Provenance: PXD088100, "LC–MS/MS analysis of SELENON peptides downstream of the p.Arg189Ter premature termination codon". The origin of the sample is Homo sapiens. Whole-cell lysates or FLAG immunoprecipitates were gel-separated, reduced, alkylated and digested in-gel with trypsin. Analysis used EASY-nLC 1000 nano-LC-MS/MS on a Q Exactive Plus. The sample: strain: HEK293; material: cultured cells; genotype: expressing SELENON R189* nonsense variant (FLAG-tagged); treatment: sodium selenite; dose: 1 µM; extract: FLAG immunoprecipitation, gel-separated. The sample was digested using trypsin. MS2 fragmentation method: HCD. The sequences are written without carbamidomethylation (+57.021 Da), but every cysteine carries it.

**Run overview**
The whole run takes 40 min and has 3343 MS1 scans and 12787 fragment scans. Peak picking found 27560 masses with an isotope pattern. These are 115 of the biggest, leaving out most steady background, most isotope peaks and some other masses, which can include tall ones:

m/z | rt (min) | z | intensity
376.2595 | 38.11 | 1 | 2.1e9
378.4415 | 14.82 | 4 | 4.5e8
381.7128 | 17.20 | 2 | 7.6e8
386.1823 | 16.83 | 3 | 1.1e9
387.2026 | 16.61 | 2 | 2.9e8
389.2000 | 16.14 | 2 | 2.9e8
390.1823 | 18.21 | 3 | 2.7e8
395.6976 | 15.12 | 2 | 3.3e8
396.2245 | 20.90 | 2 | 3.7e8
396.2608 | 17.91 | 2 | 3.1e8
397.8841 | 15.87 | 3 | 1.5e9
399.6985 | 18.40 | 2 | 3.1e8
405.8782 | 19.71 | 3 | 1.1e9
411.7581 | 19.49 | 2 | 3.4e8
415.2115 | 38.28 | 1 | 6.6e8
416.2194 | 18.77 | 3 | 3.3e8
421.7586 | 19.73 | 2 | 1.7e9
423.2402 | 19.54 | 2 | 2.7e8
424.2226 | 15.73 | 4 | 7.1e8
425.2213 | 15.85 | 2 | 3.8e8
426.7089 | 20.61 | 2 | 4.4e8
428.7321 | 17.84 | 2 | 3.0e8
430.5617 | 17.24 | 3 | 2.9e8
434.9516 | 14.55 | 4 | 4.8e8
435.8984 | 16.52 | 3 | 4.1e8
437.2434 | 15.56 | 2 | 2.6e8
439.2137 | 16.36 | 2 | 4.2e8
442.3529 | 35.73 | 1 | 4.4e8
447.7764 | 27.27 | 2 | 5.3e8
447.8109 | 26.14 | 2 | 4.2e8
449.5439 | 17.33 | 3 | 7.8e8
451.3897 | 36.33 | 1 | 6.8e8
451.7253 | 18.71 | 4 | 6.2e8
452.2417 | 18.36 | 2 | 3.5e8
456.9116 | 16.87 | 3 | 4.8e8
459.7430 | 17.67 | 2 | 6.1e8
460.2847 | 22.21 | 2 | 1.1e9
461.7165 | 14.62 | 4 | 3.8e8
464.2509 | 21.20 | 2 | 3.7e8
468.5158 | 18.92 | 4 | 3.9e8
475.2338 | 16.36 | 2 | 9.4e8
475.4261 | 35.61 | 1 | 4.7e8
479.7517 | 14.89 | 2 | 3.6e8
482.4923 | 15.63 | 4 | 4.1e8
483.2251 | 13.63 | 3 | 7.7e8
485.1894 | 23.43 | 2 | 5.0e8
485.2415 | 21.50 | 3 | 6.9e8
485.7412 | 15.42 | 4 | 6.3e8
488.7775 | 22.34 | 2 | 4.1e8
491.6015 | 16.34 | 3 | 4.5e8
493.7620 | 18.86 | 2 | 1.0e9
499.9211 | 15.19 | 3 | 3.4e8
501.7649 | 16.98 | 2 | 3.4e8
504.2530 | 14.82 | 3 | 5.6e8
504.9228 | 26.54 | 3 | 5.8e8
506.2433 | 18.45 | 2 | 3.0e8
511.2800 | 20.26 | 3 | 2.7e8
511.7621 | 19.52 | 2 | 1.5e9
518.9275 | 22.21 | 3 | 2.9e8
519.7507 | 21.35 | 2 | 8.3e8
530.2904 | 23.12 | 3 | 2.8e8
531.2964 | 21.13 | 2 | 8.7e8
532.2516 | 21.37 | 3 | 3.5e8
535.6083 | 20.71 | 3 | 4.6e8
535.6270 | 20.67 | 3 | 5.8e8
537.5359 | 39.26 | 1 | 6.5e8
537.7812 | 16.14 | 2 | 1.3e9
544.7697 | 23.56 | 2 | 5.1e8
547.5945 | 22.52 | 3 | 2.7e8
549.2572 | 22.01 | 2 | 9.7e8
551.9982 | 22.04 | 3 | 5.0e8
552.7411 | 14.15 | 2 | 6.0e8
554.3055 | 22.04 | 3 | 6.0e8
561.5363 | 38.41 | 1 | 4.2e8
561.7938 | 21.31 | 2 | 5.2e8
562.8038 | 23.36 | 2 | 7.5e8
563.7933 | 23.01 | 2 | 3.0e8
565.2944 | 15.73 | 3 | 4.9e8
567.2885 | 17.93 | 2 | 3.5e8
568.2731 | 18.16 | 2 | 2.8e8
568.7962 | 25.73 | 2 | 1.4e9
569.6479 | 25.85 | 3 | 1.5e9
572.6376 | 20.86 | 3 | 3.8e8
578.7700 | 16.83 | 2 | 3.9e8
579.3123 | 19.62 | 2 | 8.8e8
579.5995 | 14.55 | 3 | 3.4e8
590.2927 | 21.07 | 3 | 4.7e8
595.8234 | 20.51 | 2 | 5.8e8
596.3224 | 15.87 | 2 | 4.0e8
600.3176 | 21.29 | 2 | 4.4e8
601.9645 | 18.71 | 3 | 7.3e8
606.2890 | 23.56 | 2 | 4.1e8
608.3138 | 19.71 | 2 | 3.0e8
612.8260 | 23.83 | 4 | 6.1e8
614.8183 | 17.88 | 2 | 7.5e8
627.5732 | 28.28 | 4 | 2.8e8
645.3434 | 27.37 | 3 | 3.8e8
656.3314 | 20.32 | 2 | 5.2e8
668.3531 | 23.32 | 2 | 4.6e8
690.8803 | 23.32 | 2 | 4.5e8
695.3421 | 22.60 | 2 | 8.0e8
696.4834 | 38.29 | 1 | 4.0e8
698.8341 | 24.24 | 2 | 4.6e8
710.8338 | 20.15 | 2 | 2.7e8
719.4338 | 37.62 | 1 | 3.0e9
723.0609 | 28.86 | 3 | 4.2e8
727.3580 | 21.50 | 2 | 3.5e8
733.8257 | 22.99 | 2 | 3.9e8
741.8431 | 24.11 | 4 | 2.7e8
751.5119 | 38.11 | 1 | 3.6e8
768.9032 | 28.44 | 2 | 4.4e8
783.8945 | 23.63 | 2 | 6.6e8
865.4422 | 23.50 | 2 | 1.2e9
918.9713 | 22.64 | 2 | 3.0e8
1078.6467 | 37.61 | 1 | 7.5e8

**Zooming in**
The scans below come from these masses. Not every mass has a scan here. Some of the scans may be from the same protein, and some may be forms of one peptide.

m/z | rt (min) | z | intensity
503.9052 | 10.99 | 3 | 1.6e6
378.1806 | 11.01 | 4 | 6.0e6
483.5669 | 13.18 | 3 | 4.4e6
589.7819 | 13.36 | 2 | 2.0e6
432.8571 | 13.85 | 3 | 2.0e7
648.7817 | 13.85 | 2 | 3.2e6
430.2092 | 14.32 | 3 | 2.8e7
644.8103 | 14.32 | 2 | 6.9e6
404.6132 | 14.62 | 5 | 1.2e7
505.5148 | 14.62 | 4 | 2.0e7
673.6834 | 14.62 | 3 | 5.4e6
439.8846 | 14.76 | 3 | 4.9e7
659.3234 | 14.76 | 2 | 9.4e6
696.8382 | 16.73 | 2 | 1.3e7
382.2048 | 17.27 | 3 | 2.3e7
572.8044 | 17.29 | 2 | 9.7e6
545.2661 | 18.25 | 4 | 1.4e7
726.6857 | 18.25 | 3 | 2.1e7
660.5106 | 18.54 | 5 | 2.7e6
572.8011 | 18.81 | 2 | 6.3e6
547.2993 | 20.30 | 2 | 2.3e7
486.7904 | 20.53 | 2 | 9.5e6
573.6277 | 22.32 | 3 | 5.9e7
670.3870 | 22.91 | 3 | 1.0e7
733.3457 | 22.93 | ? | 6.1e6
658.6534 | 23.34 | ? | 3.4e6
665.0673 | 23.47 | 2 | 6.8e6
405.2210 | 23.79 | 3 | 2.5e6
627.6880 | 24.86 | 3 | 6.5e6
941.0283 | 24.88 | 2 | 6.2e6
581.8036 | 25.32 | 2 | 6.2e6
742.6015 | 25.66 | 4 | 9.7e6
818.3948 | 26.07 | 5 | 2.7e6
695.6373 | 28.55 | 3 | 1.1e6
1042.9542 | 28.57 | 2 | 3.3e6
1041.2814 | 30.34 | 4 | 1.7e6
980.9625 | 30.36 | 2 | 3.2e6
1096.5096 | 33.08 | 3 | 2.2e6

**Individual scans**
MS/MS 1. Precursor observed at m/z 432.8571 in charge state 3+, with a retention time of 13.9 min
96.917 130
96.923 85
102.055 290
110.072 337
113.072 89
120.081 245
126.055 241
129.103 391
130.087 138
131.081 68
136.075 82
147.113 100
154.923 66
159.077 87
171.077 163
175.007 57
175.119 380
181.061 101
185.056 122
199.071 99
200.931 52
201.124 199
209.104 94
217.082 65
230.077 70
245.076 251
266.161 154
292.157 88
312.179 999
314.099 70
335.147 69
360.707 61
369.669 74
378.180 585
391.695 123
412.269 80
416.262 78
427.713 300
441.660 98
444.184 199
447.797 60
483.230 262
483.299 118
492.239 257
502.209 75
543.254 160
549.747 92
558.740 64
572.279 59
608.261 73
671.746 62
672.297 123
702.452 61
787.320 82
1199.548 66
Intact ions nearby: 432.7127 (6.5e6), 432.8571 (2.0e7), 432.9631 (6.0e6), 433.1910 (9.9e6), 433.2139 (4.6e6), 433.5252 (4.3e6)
Best hit: (pyro)-QSDEVGDRDHR 99%
Source protein: Alpha-taxilin (TXLNA, P40222)
Ion assignments: {"175.119": "y1", "312.179": "y2", "292.157": "y4^2", "378.180": "y6^2", "427.713": "y7^2", "492.239": "y8^2", "549.747": "y9^2", "199.071": "b2", "314.099": "b3", "369.669": "y6-NH3^2", "483.230": "y8-H2O^2", "181.061": "b2-H2O", "171.077": "a2", "217.082": "int DE-CO", "245.076": "int DE", "444.184": "int GDRD", "102.055": "imm. E", "110.072": "imm. H"}

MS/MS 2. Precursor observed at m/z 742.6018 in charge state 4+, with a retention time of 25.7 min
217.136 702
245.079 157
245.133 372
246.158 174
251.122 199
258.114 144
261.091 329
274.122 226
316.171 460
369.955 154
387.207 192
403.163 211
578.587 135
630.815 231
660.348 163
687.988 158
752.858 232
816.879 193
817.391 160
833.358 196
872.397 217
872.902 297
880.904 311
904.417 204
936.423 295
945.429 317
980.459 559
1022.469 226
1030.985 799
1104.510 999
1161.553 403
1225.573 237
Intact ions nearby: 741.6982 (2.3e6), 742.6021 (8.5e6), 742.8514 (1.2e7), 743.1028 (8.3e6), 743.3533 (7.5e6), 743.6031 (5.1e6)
Best hit: LMAAMEIFTAQQQEDIKDEDEREAR 99%
Source protein: FAS-associated factor 1 (FAF1, Q9UNN5)
Ion assignments: {"246.158": "y2", "660.348": "y5", "904.417": "y7", "630.815": "y10^2", "752.858": "y12^2", "816.879": "y13^2", "880.904": "y14^2", "980.459": "y16^2", "1030.985": "y17^2", "1104.510": "y18^2", "1225.573": "y20^2", "817.391": "y20^3", "245.133": "b2", "316.171": "b3", "387.207": "b4", "872.397": "y14-NH3^2", "936.423": "y15-NH3^2", "1022.469": "y17-NH3^2", "217.136": "a2", "245.079": "int ED", "261.091": "int ME", "274.122": "int MAA", "872.902": "y14-NH3^2 M+1"}

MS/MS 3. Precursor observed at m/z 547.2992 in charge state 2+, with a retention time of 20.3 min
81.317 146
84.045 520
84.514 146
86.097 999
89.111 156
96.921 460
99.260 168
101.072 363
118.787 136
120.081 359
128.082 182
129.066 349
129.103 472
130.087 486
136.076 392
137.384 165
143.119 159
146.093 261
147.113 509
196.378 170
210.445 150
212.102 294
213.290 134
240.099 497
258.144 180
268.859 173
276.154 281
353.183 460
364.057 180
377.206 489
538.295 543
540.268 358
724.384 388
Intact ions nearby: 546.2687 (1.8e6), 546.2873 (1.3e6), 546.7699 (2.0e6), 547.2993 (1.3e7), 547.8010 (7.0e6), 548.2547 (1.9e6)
Best hit: QQLALYTEK 99%
Source protein: Alpha-taxilin (TXLNA, P40222)
Ion assignments: {"147.113": "y1", "276.154": "y2", "377.206": "y3", "540.268": "y4", "724.384": "y6", "129.103": "y1-H2O", "130.087": "y1-NH3", "258.144": "y2-H2O", "240.099": "b2-NH3", "353.183": "b3-NH3", "101.072": "a1", "538.295": "prec-H2O^2", "84.045": "imm. E-H2O", "86.097": "imm. L/I", "136.076": "imm. Y"}

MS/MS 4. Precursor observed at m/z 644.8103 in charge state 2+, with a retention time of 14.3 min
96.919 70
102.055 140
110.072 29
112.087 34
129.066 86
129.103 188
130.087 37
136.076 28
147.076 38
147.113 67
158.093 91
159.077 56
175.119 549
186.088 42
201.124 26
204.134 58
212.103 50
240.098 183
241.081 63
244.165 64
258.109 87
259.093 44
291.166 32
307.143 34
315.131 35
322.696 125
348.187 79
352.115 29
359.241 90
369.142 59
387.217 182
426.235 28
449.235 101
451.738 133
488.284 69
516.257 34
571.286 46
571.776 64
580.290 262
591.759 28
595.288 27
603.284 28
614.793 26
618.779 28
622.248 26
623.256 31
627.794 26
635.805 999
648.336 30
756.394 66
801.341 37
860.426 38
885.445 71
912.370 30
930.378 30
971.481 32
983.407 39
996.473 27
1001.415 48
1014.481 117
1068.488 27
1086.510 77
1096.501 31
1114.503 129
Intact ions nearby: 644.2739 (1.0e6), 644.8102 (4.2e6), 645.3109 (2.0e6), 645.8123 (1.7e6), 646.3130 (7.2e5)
Best hit: EQEEEREAIR 99%
Source protein: FAS-associated factor 1 (FAF1, Q9UNN5)
Ion assignments: {"175.119": "y1", "359.241": "y3", "488.284": "y4", "322.696": "y5^2", "387.217": "y6^2", "451.738": "y7^2", "516.257": "y8^2", "580.290": "y9^2", "258.109": "b2", "801.341": "b6", "930.378": "b7", "1001.415": "b8", "1114.503": "b9", "158.093": "y1-NH3", "756.394": "y6-NH3", "885.445": "y7-NH3", "1014.481": "y8-NH3", "571.286": "y9-H2O^2", "571.776": "y9-NH3^2", "240.098": "b2-H2O", "241.081": "b2-NH3", "369.142": "b3-H2O", "912.370": "b7-H2O", "983.407": "b8-H2O", "1096.501": "b9-H2O", "102.055": "a1", "1086.510": "a9", "635.805": "prec-H2O^2", "259.093": "int EE", "112.087": "imm. R-NH3"}

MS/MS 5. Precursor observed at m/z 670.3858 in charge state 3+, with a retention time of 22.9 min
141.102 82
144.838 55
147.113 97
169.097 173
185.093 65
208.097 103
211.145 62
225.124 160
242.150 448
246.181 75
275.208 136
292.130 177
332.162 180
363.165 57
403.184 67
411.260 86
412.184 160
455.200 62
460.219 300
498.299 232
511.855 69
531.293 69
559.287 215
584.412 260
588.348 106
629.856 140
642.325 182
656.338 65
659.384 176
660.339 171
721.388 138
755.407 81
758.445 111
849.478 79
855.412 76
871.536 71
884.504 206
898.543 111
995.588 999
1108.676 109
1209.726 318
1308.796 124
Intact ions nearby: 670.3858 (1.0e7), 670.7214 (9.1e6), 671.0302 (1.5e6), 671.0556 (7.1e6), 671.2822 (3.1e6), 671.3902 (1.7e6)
Best hit: LQPAYQVTLPGQEPIVKK 99%
Source protein: Eukaryotic translation initiation factor 2D (EIF2D, P41214)
Ion assignments: {"147.113": "y1", "275.208": "y2", "584.412": "y5", "898.543": "y8", "995.588": "y9", "498.299": "y9^2", "1108.676": "y10", "1209.726": "y11", "1308.796": "y12", "884.504": "y16^2", "242.150": "b2", "225.124": "b2-NH3", "141.102": "int PA-CO", "169.097": "int PA", "211.145": "int LP", "292.130": "int YQ", "332.162": "int PAY", "363.165": "int AYQ", "411.260": "int VTLP", "412.184": "int PGQE", "460.219": "int QPAY", "559.287": "int PAYQV", "660.339": "int PAYQVT"}

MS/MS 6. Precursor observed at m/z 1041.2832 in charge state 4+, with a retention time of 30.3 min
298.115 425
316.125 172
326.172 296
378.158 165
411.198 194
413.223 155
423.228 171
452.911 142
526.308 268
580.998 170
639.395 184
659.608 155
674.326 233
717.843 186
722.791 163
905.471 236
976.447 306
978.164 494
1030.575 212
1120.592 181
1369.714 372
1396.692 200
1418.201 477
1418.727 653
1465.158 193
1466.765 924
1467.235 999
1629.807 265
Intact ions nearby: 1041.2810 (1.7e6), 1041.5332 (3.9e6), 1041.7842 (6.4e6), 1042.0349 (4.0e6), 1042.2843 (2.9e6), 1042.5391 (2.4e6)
Best hit: NNSLYVLTPDLPPPSSSSHAGALQESLNQNFMLIITHR 60%
Source protein: FAS-associated factor 1 (FAF1, Q9UNN5), if the peptide is right
Ion assignments: {"413.223": "y3", "526.308": "y4", "639.395": "y5", "1030.575": "y8", "1369.714": "y25^2", "1418.201": "y26^2", "1466.765": "y27^2", "978.164": "y27^3", "316.125": "b3", "905.471": "b8", "298.115": "b3-H2O", "411.198": "b4-H2O", "674.326": "b6-NH3", "326.172": "int PDL"}

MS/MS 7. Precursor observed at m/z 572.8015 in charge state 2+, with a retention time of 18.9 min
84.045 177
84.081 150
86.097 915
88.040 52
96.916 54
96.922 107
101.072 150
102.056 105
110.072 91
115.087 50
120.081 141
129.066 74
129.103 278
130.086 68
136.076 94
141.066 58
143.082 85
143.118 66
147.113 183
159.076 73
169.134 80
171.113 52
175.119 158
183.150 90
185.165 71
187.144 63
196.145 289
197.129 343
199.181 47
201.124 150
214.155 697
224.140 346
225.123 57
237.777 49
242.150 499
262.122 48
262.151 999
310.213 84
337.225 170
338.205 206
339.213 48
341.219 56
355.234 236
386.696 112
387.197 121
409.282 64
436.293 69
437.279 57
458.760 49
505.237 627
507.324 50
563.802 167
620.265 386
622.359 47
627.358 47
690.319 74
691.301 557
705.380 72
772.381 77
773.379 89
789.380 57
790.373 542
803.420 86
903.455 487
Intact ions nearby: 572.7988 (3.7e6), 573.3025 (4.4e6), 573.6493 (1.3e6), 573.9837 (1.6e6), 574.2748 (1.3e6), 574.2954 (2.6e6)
Best hit: QLIVAN(deam)AGDSR 99%
Source protein: Protein phosphatase 1G (PPM1G, O15355)
Ion assignments: {"175.119": "y1", "262.151": "y2", "505.237": "y5", "620.265": "y6", "691.301": "y7", "790.373": "y8", "903.455": "y9", "242.150": "b2", "355.234": "b3", "224.140": "b2-H2O", "225.123": "b2-NH3", "337.225": "b3-H2O", "338.205": "b3-NH3", "436.293": "b4-H2O", "437.279": "b4-NH3", "622.359": "b6-H2O", "101.072": "a1", "214.155": "a2", "563.802": "prec-H2O^2", "129.066": "int AG", "143.118": "int VA-CO", "171.113": "int VA", "84.045": "imm. Q-NH3", "86.097": "imm. L/I", "88.040": "imm. D"}

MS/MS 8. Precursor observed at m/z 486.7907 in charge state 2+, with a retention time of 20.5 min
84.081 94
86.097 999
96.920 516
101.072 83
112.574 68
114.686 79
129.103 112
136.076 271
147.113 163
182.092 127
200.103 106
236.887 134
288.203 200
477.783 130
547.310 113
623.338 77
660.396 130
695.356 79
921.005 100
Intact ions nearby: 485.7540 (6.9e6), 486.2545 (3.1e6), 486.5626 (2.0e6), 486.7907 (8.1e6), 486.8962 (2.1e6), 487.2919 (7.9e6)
Best hit: AQLLLESAK 98%
Source protein: Heparan-sulfate 6-O-sulfotransferase 1 (HS6ST1, O60243)
Ion assignments: {"147.113": "y1", "547.310": "y5", "660.396": "y6", "200.103": "b2", "129.103": "y1-H2O", "182.092": "b2-H2O", "477.783": "prec-H2O^2", "84.081": "imm. K-NH3", "86.097": "imm. L/I", "101.072": "imm. Q"}

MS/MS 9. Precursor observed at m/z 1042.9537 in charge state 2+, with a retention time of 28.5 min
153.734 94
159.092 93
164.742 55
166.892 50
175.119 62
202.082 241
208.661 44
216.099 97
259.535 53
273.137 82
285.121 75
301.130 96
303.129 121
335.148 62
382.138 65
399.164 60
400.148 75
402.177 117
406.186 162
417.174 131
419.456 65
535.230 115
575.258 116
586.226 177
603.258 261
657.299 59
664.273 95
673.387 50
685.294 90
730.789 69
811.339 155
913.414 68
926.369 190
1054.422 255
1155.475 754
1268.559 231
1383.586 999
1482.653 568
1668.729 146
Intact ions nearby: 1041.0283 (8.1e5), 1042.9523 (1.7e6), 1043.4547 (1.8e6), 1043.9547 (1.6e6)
Best hit: SNTNWVDITQDFEEACR 99%
Source protein: N-alpha-acetyltransferase 35, NatC auxiliary subunit (NAA35, Q5VZE5)
Ion assignments: {"175.119": "y1", "335.148": "y2", "406.186": "y3", "535.230": "y4", "664.273": "y5", "811.339": "y6", "926.369": "y7", "1054.422": "y8", "1155.475": "y9", "1268.559": "y10", "1383.586": "y11", "1482.653": "y12", "1668.729": "y13", "202.082": "b2", "303.129": "b3", "417.174": "b4", "603.258": "b5", "285.121": "b3-H2O", "399.164": "b4-H2O", "400.148": "b4-NH3", "586.226": "b5-NH3", "685.294": "b6-NH3", "913.414": "b8-NH3", "575.258": "a5", "216.099": "int NT", "273.137": "int NW-CO", "301.130": "int NW", "402.177": "int TNW", "159.092": "imm. W"}

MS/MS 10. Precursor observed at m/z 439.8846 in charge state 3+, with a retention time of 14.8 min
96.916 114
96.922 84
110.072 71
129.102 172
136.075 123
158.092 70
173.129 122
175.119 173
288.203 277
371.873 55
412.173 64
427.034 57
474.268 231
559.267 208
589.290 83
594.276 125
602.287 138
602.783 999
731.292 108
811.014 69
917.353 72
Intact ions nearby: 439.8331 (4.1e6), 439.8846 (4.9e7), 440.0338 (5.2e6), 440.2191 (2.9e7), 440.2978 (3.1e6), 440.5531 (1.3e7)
Best hit: ISQRDEN(deam)GELR 98%
Source protein: Protein phosphatase 1G (PPM1G, O15355)
Ion assignments: {"175.119": "y1", "288.203": "y2", "474.268": "y4", "589.290": "y5", "559.267": "y9^2", "602.783": "y10^2", "158.092": "y1-NH3", "173.129": "a2"}

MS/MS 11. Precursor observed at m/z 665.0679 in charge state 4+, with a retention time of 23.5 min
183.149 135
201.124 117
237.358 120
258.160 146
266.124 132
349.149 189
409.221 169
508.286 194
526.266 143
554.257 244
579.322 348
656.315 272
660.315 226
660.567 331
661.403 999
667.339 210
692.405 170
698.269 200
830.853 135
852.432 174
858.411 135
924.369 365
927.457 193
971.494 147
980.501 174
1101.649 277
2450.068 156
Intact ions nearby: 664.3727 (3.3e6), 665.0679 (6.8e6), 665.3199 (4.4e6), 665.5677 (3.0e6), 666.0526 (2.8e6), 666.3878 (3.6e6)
Best hit: QGEERDPEVELEHQQCLAVFSR picked at isotope +1 90%
Source protein: N-alpha-acetyltransferase 35, NatC auxiliary subunit (NAA35, Q5VZE5)
Ion assignments: {"409.221": "y3", "508.286": "y4", "579.322": "y5", "692.405": "y6", "852.432": "y7", "980.501": "y8", "971.494": "y16^2", "698.269": "b6-NH3", "349.149": "b6-H2O^2", "924.369": "b8-NH3", "660.315": "prec-H2O^4", "660.567": "prec-NH3^4", "266.124": "int HQ"}

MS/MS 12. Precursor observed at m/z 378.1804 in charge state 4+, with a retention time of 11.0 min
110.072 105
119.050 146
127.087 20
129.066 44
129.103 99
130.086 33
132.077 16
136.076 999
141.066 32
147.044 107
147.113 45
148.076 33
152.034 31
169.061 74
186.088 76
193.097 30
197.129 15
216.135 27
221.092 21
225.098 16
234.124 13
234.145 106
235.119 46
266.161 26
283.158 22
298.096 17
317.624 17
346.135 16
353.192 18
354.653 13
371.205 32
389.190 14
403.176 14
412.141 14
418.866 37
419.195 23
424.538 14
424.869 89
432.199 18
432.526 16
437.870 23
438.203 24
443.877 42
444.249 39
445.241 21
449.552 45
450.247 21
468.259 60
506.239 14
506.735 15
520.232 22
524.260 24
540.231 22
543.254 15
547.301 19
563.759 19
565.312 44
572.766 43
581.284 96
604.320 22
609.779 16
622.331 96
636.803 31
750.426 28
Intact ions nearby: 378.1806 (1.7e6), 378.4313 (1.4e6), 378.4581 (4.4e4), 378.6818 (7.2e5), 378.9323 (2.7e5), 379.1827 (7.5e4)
Best hit: YGQNCHKGPPHSK 99%
Source protein: Protein phosphatase 1G (PPM1G, O15355)
Ion assignments: {"147.113": "y1", "234.145": "y2", "371.205": "y3", "468.259": "y4", "565.312": "y5", "283.158": "y5^2", "622.331": "y6", "750.426": "y7", "444.249": "y8^2", "524.260": "y9^2", "581.284": "y10^2", "449.552": "y12^3", "221.092": "b2", "129.103": "y1-H2O", "130.086": "y1-NH3", "216.135": "y2-H2O", "353.192": "y3-H2O", "450.247": "y4-H2O", "547.301": "y5-H2O", "604.320": "y6-H2O", "572.766": "y10-NH3^2", "636.803": "y11-NH3^2", "193.097": "a2", "186.088": "int GQ", "225.098": "int HS", "235.119": "int PH", "266.161": "int HK", "298.096": "int CH", "412.141": "int NCH", "110.072": "imm. H", "136.076": "imm. Y"}

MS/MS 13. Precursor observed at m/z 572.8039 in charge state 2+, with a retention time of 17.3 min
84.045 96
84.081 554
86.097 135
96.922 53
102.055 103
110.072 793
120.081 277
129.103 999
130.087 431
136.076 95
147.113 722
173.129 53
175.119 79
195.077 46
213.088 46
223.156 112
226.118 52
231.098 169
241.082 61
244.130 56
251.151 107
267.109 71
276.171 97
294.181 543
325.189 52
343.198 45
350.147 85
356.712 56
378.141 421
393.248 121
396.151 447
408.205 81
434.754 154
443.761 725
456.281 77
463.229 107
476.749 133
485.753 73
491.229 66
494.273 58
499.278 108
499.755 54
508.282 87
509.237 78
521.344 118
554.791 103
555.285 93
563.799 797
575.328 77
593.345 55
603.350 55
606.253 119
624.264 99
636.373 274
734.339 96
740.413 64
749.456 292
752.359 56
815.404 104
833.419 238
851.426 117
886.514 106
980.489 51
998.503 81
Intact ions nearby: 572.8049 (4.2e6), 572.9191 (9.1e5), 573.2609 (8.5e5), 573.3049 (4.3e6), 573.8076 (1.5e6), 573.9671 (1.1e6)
Best hit: EEHIDKVFK 99%
Source protein: Alpha-taxilin (TXLNA, P40222) (or a close relative)
Ion assignments: {"147.113": "y1", "294.181": "y2", "393.248": "y3", "521.344": "y4", "636.373": "y5", "749.456": "y6", "886.514": "y7", "443.761": "y7^2", "508.282": "y8^2", "396.151": "b3", "509.237": "b4", "624.264": "b5", "752.359": "b6", "851.426": "b7", "998.503": "b8", "499.755": "b8^2", "129.103": "y1-H2O", "130.087": "y1-NH3", "276.171": "y2-H2O", "434.754": "y7-H2O^2", "499.278": "y8-H2O^2", "241.082": "b2-H2O", "378.141": "b3-H2O", "491.229": "b4-H2O", "606.253": "b5-H2O", "734.339": "b6-H2O", "833.419": "b7-H2O", "980.489": "b8-H2O", "102.055": "a1", "231.098": "a2", "563.799": "prec-H2O^2", "223.156": "int HI-CO", "244.130": "int DK", "251.151": "int HI", "267.109": "int EH", "343.198": "int DKV", "456.281": "int IDKV", "494.273": "int HIDK", "84.045": "imm. E-H2O", "84.081": "imm. K-NH3", "86.097": "imm. L/I", "110.072": "imm. H", "120.081": "imm. F"}

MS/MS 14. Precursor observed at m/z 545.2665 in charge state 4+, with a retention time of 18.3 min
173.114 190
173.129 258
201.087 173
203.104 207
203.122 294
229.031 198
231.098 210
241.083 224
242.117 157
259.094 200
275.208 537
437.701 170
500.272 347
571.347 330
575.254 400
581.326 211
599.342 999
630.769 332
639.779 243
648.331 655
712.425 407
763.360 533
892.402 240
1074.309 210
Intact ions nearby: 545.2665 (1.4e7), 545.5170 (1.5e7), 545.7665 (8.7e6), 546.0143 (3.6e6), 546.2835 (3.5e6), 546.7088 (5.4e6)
Best hit: KLEEVLSTEGAEEN(deam)GNSDKK 90%
Source protein: Protein phosphatase 1G (PPM1G, O15355)
Ion assignments: {"275.208": "y2", "648.331": "y6", "763.360": "y7", "892.402": "y8", "575.254": "y11^2", "639.779": "y12^2", "500.272": "b4", "599.342": "b5", "712.425": "b6", "437.701": "y8-H2O^2", "630.769": "y12-H2O^2", "581.326": "b5-H2O", "571.347": "a5", "201.087": "int AE", "203.104": "int TE-CO", "231.098": "int TE", "241.083": "int EE-H2O", "259.094": "int EE"}

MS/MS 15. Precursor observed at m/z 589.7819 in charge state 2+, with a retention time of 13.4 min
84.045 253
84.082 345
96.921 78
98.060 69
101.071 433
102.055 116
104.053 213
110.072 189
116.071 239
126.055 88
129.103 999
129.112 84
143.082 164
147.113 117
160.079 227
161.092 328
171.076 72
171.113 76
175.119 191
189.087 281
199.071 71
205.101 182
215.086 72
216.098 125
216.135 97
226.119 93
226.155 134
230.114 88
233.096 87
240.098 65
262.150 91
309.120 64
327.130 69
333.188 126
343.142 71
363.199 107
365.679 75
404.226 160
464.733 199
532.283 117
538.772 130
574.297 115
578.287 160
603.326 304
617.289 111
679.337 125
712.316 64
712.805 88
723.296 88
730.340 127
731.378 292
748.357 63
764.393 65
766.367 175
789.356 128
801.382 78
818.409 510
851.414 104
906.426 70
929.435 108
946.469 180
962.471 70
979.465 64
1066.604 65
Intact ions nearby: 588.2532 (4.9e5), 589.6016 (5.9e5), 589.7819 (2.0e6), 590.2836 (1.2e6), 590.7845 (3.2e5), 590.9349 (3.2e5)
Best hit: MTQSQAQAASR 99%
Source protein: Chromobox protein homolog 2 (CBX2, Q14781)
Ion assignments: {"175.119": "y1", "262.150": "y2", "333.188": "y3", "404.226": "y4", "532.283": "y5", "603.326": "y6", "731.378": "y7", "818.409": "y8", "946.469": "y9", "233.096": "b2", "801.382": "y8-NH3", "929.435": "y9-NH3", "464.733": "y9-H2O^2", "215.086": "b2-H2O", "343.142": "b3-H2O", "205.101": "a2", "230.114": "int AAS", "84.045": "imm. Q-NH3", "101.071": "imm. Q", "104.053": "imm. M"}

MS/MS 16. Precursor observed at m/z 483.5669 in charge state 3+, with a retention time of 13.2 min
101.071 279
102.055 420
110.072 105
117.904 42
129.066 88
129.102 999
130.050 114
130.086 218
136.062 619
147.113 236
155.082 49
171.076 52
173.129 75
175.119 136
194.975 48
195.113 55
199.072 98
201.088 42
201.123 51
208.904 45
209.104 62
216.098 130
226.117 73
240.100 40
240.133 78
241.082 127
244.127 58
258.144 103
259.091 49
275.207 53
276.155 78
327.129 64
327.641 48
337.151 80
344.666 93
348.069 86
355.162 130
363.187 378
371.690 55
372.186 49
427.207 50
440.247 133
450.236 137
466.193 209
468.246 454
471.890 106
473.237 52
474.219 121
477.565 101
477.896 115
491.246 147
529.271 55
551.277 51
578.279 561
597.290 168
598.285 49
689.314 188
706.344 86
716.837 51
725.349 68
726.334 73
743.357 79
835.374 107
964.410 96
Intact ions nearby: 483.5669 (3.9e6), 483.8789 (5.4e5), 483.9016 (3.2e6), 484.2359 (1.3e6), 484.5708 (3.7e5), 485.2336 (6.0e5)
Best hit: QDKIEEQSQSEK 99%
Source protein: Ceramide transfer protein (CERT1, Q9Y5P4)
Ion assignments: {"147.113": "y1", "276.155": "y2", "363.187": "y3", "491.246": "y4", "578.279": "y5", "706.344": "y6", "835.374": "y7", "964.410": "y8", "372.186": "b3", "743.357": "b6", "129.102": "y1-H2O", "130.086": "y1-NH3", "258.144": "y2-H2O", "473.237": "y4-H2O", "474.219": "y4-NH3", "689.314": "y6-NH3", "344.666": "y6-H2O^2", "355.162": "b3-NH3", "468.246": "b4-NH3", "597.290": "b5-NH3", "725.349": "b6-H2O", "726.334": "b6-NH3", "427.207": "b7-H2O^2", "101.071": "a1", "216.098": "a2", "477.565": "prec-H2O^3", "477.896": "prec-NH3^3", "241.082": "int EE-H2O", "244.127": "int DK", "259.091": "int EE", "102.055": "imm. E"}

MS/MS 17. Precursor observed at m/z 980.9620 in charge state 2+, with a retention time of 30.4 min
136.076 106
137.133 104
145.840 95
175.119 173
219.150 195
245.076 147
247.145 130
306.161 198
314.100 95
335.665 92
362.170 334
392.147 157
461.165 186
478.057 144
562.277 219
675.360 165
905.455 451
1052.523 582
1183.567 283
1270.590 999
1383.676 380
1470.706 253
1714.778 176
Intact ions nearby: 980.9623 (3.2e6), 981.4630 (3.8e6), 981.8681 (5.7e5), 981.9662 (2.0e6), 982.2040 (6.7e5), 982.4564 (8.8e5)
Best hit: VFDESLSMFTELQQMR 99%
Source protein: Peptidylprolyl isomerase domain and WD repeat-containing protein 1 (PPWD1, Q96BP3)
Ion assignments: {"175.119": "y1", "306.161": "y2", "562.277": "y4", "675.360": "y5", "905.455": "y7", "1052.523": "y8", "1183.567": "y9", "1270.590": "y10", "1383.676": "y11", "1470.706": "y12", "1714.778": "y14", "247.145": "b2", "362.170": "b3", "219.150": "a2", "245.076": "int DE", "392.147": "int FDE"}

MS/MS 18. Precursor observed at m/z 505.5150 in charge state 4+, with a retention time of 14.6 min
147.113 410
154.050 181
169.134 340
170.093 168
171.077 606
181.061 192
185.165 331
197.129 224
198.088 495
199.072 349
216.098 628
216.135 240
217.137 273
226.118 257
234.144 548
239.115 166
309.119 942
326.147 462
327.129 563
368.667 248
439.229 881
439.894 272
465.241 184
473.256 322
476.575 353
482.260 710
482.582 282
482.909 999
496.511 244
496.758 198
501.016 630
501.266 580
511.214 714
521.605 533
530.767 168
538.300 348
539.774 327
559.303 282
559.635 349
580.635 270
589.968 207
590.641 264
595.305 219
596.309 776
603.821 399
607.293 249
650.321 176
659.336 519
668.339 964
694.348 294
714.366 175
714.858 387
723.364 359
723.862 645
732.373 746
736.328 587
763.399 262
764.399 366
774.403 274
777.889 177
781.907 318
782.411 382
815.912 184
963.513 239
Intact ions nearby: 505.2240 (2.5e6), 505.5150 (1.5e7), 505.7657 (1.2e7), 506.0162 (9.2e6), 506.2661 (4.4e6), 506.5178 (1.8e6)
Best hit: QSQLVQEKDHLRGEHSK 99%
Source protein: Alpha-taxilin (TXLNA, P40222)
Ion assignments: {"147.113": "y1", "234.144": "y2", "963.513": "y8", "482.260": "y8^2", "539.774": "y9^2", "603.821": "y10^2", "668.339": "y11^2", "732.373": "y12^2", "781.907": "y13^2", "521.605": "y13^3", "559.303": "y14^3", "216.098": "b2", "216.135": "y2-H2O", "473.256": "y8-H2O^2", "530.767": "y9-H2O^2", "595.305": "y10-NH3^2", "659.336": "y11-H2O^2", "723.862": "y12-NH3^2", "198.088": "b2-H2O", "199.072": "b2-NH3", "326.147": "b3-H2O", "327.129": "b3-NH3", "439.229": "b4-H2O", "538.300": "b5-H2O", "815.912": "b14-H2O^2", "501.016": "prec-H2O^4", "501.266": "prec-H2O^4 M+1", "559.635": "y14^3 M+1", "782.411": "y13^2 M+1"}

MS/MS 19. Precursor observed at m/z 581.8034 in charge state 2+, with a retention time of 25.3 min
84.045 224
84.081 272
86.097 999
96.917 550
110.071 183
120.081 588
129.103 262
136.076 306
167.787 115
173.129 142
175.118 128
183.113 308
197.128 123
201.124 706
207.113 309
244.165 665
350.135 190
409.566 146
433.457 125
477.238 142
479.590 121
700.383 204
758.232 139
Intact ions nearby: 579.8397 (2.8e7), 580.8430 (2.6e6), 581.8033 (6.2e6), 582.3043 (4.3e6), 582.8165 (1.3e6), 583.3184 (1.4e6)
Best hit: none found

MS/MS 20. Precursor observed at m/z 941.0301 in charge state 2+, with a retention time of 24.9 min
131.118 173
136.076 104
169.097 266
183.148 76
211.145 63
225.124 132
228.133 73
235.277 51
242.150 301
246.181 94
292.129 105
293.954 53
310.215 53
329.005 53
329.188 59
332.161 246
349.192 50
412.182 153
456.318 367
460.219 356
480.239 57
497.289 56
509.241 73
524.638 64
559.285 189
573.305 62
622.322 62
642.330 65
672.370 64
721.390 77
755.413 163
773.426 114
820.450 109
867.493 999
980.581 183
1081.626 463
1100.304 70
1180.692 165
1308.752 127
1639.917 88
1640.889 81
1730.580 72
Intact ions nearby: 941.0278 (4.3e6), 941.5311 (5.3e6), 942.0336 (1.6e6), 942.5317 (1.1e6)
Relative to scan 5, the neutral mass is about 128.09 Da lighter. The peaks in common include scan 5's b2. Moved by the same mass: scan 5's y5 to 456.318 (y4 here), y9 to 867.493 (y8 here), y10 to 980.581 (y9 here), y11 to 1081.626 (y10 here), y12 to 1180.692 (y11 here).
Best hit: LQPAYQVTLPGQEPIVK 99%
Source protein: Eukaryotic translation initiation factor 2D (EIF2D, P41214)
Ion assignments: {"246.181": "y2", "456.318": "y4", "867.493": "y8", "980.581": "y9", "1081.626": "y10", "1180.692": "y11", "1308.752": "y12", "1639.917": "y15", "820.450": "y15^2", "242.150": "b2", "573.305": "b5", "225.124": "b2-NH3", "169.097": "int PA", "183.148": "int LP-CO", "211.145": "int LP", "228.133": "int QV", "292.129": "int YQ", "310.215": "int PIV", "332.161": "int PAY", "412.182": "int PGQE", "460.219": "int QPAY", "559.285": "int PAYQV", "622.322": "int PGQEPI", "136.076": "imm. Y"}

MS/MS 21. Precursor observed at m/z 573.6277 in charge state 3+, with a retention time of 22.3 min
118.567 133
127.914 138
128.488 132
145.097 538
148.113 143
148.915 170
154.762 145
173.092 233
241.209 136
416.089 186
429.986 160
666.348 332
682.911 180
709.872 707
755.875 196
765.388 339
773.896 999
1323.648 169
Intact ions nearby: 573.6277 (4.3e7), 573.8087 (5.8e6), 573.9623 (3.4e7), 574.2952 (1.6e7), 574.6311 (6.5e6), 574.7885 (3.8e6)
Best hit: TAQSGALRDVSEELSR 60%
Source protein: Alpha-taxilin (TXLNA, P40222), if the peptide is right
Ion assignments: {"666.348": "y12^2", "709.872": "y13^2", "773.896": "y14^2", "173.092": "b2", "765.388": "y14-NH3^2", "145.097": "a2"}

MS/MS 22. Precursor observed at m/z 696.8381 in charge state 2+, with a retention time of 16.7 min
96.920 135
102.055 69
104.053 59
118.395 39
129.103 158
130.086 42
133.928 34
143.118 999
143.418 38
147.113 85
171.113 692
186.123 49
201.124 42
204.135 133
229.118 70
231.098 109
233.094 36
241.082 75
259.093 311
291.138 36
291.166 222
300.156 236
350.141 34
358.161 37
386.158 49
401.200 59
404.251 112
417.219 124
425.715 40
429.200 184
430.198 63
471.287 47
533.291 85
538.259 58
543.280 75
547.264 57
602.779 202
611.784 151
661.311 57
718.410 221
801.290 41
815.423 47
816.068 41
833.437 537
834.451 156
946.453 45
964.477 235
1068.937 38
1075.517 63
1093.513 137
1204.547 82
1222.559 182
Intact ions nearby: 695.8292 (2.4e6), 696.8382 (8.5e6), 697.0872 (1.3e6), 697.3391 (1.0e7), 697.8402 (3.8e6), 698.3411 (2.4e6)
Best hit: none found
Seems to contain ions of: AVEEMNGKEISGK (2+, m/z 696.35): y1 147.113, b2 171.113, y2 204.135, y3 291.166, b3 300.156, y4 404.251, b4 429.200, y5 533.291, y7 718.410

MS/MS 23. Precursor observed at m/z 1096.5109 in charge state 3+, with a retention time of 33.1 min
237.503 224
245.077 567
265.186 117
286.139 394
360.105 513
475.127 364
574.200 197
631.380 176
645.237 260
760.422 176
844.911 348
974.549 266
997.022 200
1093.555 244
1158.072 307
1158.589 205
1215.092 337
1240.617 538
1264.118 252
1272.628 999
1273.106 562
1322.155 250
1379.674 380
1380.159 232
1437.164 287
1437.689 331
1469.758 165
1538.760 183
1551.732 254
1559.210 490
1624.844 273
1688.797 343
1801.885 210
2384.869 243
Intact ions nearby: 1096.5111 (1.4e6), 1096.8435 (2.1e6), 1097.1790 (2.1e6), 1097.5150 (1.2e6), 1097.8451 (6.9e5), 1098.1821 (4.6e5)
Best hit: VADEDDVDNEEAALLHEEATM(ox)TIEELLTR 99%
Source protein: Protein phosphatase 1G (PPM1G, O15355)
Ion assignments: {"631.380": "y5", "760.422": "y6", "974.549": "y8", "1551.732": "y13", "1688.797": "y14", "844.911": "y14^2", "1801.885": "y15", "1093.555": "y19^2", "1158.072": "y20^2", "1215.092": "y21^2", "1272.628": "y22^2", "1322.155": "y23^2", "1379.674": "y24^2", "1437.164": "y25^2", "1559.210": "y27^2", "286.139": "b3", "645.237": "b6", "1240.617": "y22-CH4SO^2", "1264.118": "y22-NH3^2", "245.077": "int DE", "360.105": "int DED", "475.127": "int DEDD"}

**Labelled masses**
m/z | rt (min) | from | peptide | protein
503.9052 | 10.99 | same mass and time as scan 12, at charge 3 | YGQNCHKGPPHSK | PPM1G
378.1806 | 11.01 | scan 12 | YGQNCHKGPPHSK | PPM1G
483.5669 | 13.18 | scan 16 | QDKIEEQSQSEK | CERT1
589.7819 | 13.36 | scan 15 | MTQSQAQAASR | CBX2
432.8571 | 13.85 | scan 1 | (pyro)-QSDEVGDRDHR | TXLNA
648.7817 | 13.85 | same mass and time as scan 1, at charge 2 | (pyro)-QSDEVGDRDHR | TXLNA
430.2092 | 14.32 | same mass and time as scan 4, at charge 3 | EQEEEREAIR | FAF1
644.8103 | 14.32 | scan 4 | EQEEEREAIR | FAF1
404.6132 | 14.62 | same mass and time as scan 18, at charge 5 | QSQLVQEKDHLRGEHSK | TXLNA
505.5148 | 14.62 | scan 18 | QSQLVQEKDHLRGEHSK | TXLNA
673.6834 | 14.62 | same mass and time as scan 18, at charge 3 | QSQLVQEKDHLRGEHSK | TXLNA
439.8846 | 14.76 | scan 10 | ISQRDEN(deam)GELR | PPM1G
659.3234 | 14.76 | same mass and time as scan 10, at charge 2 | ISQRDEN(deam)GELR | PPM1G
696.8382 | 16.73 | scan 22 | unassigned | -
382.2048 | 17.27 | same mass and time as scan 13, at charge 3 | EEHIDKVFK | TXLNA (or a close relative)
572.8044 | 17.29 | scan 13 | EEHIDKVFK | TXLNA (or a close relative)
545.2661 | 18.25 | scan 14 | KLEEVLSTEGAEEN(deam)GNSDKK | PPM1G
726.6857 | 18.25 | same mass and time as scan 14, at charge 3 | KLEEVLSTEGAEEN(deam)GNSDKK | PPM1G
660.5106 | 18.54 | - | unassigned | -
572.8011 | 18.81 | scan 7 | QLIVAN(deam)AGDSR | PPM1G
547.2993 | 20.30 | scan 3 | QQLALYTEK | TXLNA
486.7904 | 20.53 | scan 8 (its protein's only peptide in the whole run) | AQLLLESAK | HS6ST1 (rests on one peptide)
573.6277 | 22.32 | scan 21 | TAQSGALRDVSEELSR (uncertain) | TXLNA, if the peptide is right
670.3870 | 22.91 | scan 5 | LQPAYQVTLPGQEPIVKK | EIF2D
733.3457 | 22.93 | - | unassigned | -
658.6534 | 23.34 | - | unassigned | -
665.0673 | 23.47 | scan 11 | QGEERDPEVELEHQQCLAVFSR picked at isotope +1 | NAA35
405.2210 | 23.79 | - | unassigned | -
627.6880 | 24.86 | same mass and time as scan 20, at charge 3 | LQPAYQVTLPGQEPIVK | EIF2D
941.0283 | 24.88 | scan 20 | LQPAYQVTLPGQEPIVK | EIF2D
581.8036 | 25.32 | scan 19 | unassigned | -
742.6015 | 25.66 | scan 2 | LMAAMEIFTAQQQEDIKDEDEREAR | FAF1
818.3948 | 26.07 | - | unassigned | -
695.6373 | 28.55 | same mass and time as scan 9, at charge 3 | SNTNWVDITQDFEEACR | NAA35
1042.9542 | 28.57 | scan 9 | SNTNWVDITQDFEEACR | NAA35
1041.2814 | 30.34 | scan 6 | NNSLYVLTPDLPPPSSSSHAGALQESLNQNFMLIITHR (uncertain) | FAF1, if the peptide is right
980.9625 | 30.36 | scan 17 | VFDESLSMFTELQQMR | PPWD1
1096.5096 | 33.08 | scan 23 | VADEDDVDNEEAALLHEEATM(ox)TIEELLTR | PPM1G

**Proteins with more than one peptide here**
- Scans 1, 3, 13 and 18: 4 peptides of Alpha-taxilin (TXLNA, P40222). These scans cover residues 147-157, 217-233, 320-328 and 385-393 of its 546 residues. 1 of the peptides could also come from a close relative. Scan 21 may belong here too.
- Scans 2 and 4: 2 peptides of FAS-associated factor 1 (FAF1, Q9UNN5). These scans cover residues 480-504 and 545-554 of its 650 residues. Scan 6 may belong here too.
- Scans 5 and 20: 2 peptides of Eukaryotic translation initiation factor 2D (EIF2D, P41214). These scans cover residues 468-485 of its 584 residues.
- Scans 7, 10, 12, 14 and 23: 5 peptides of Protein phosphatase 1G (PPM1G, O15355). These scans cover residues 131-172, 340-350, 460-470 and 521-540 of its 546 residues.
- Scans 9 and 11: 2 peptides of N-alpha-acetyltransferase 35, NatC auxiliary subunit (NAA35, Q5VZE5). These scans cover residues 25-41 and 215-236 of its 725 residues.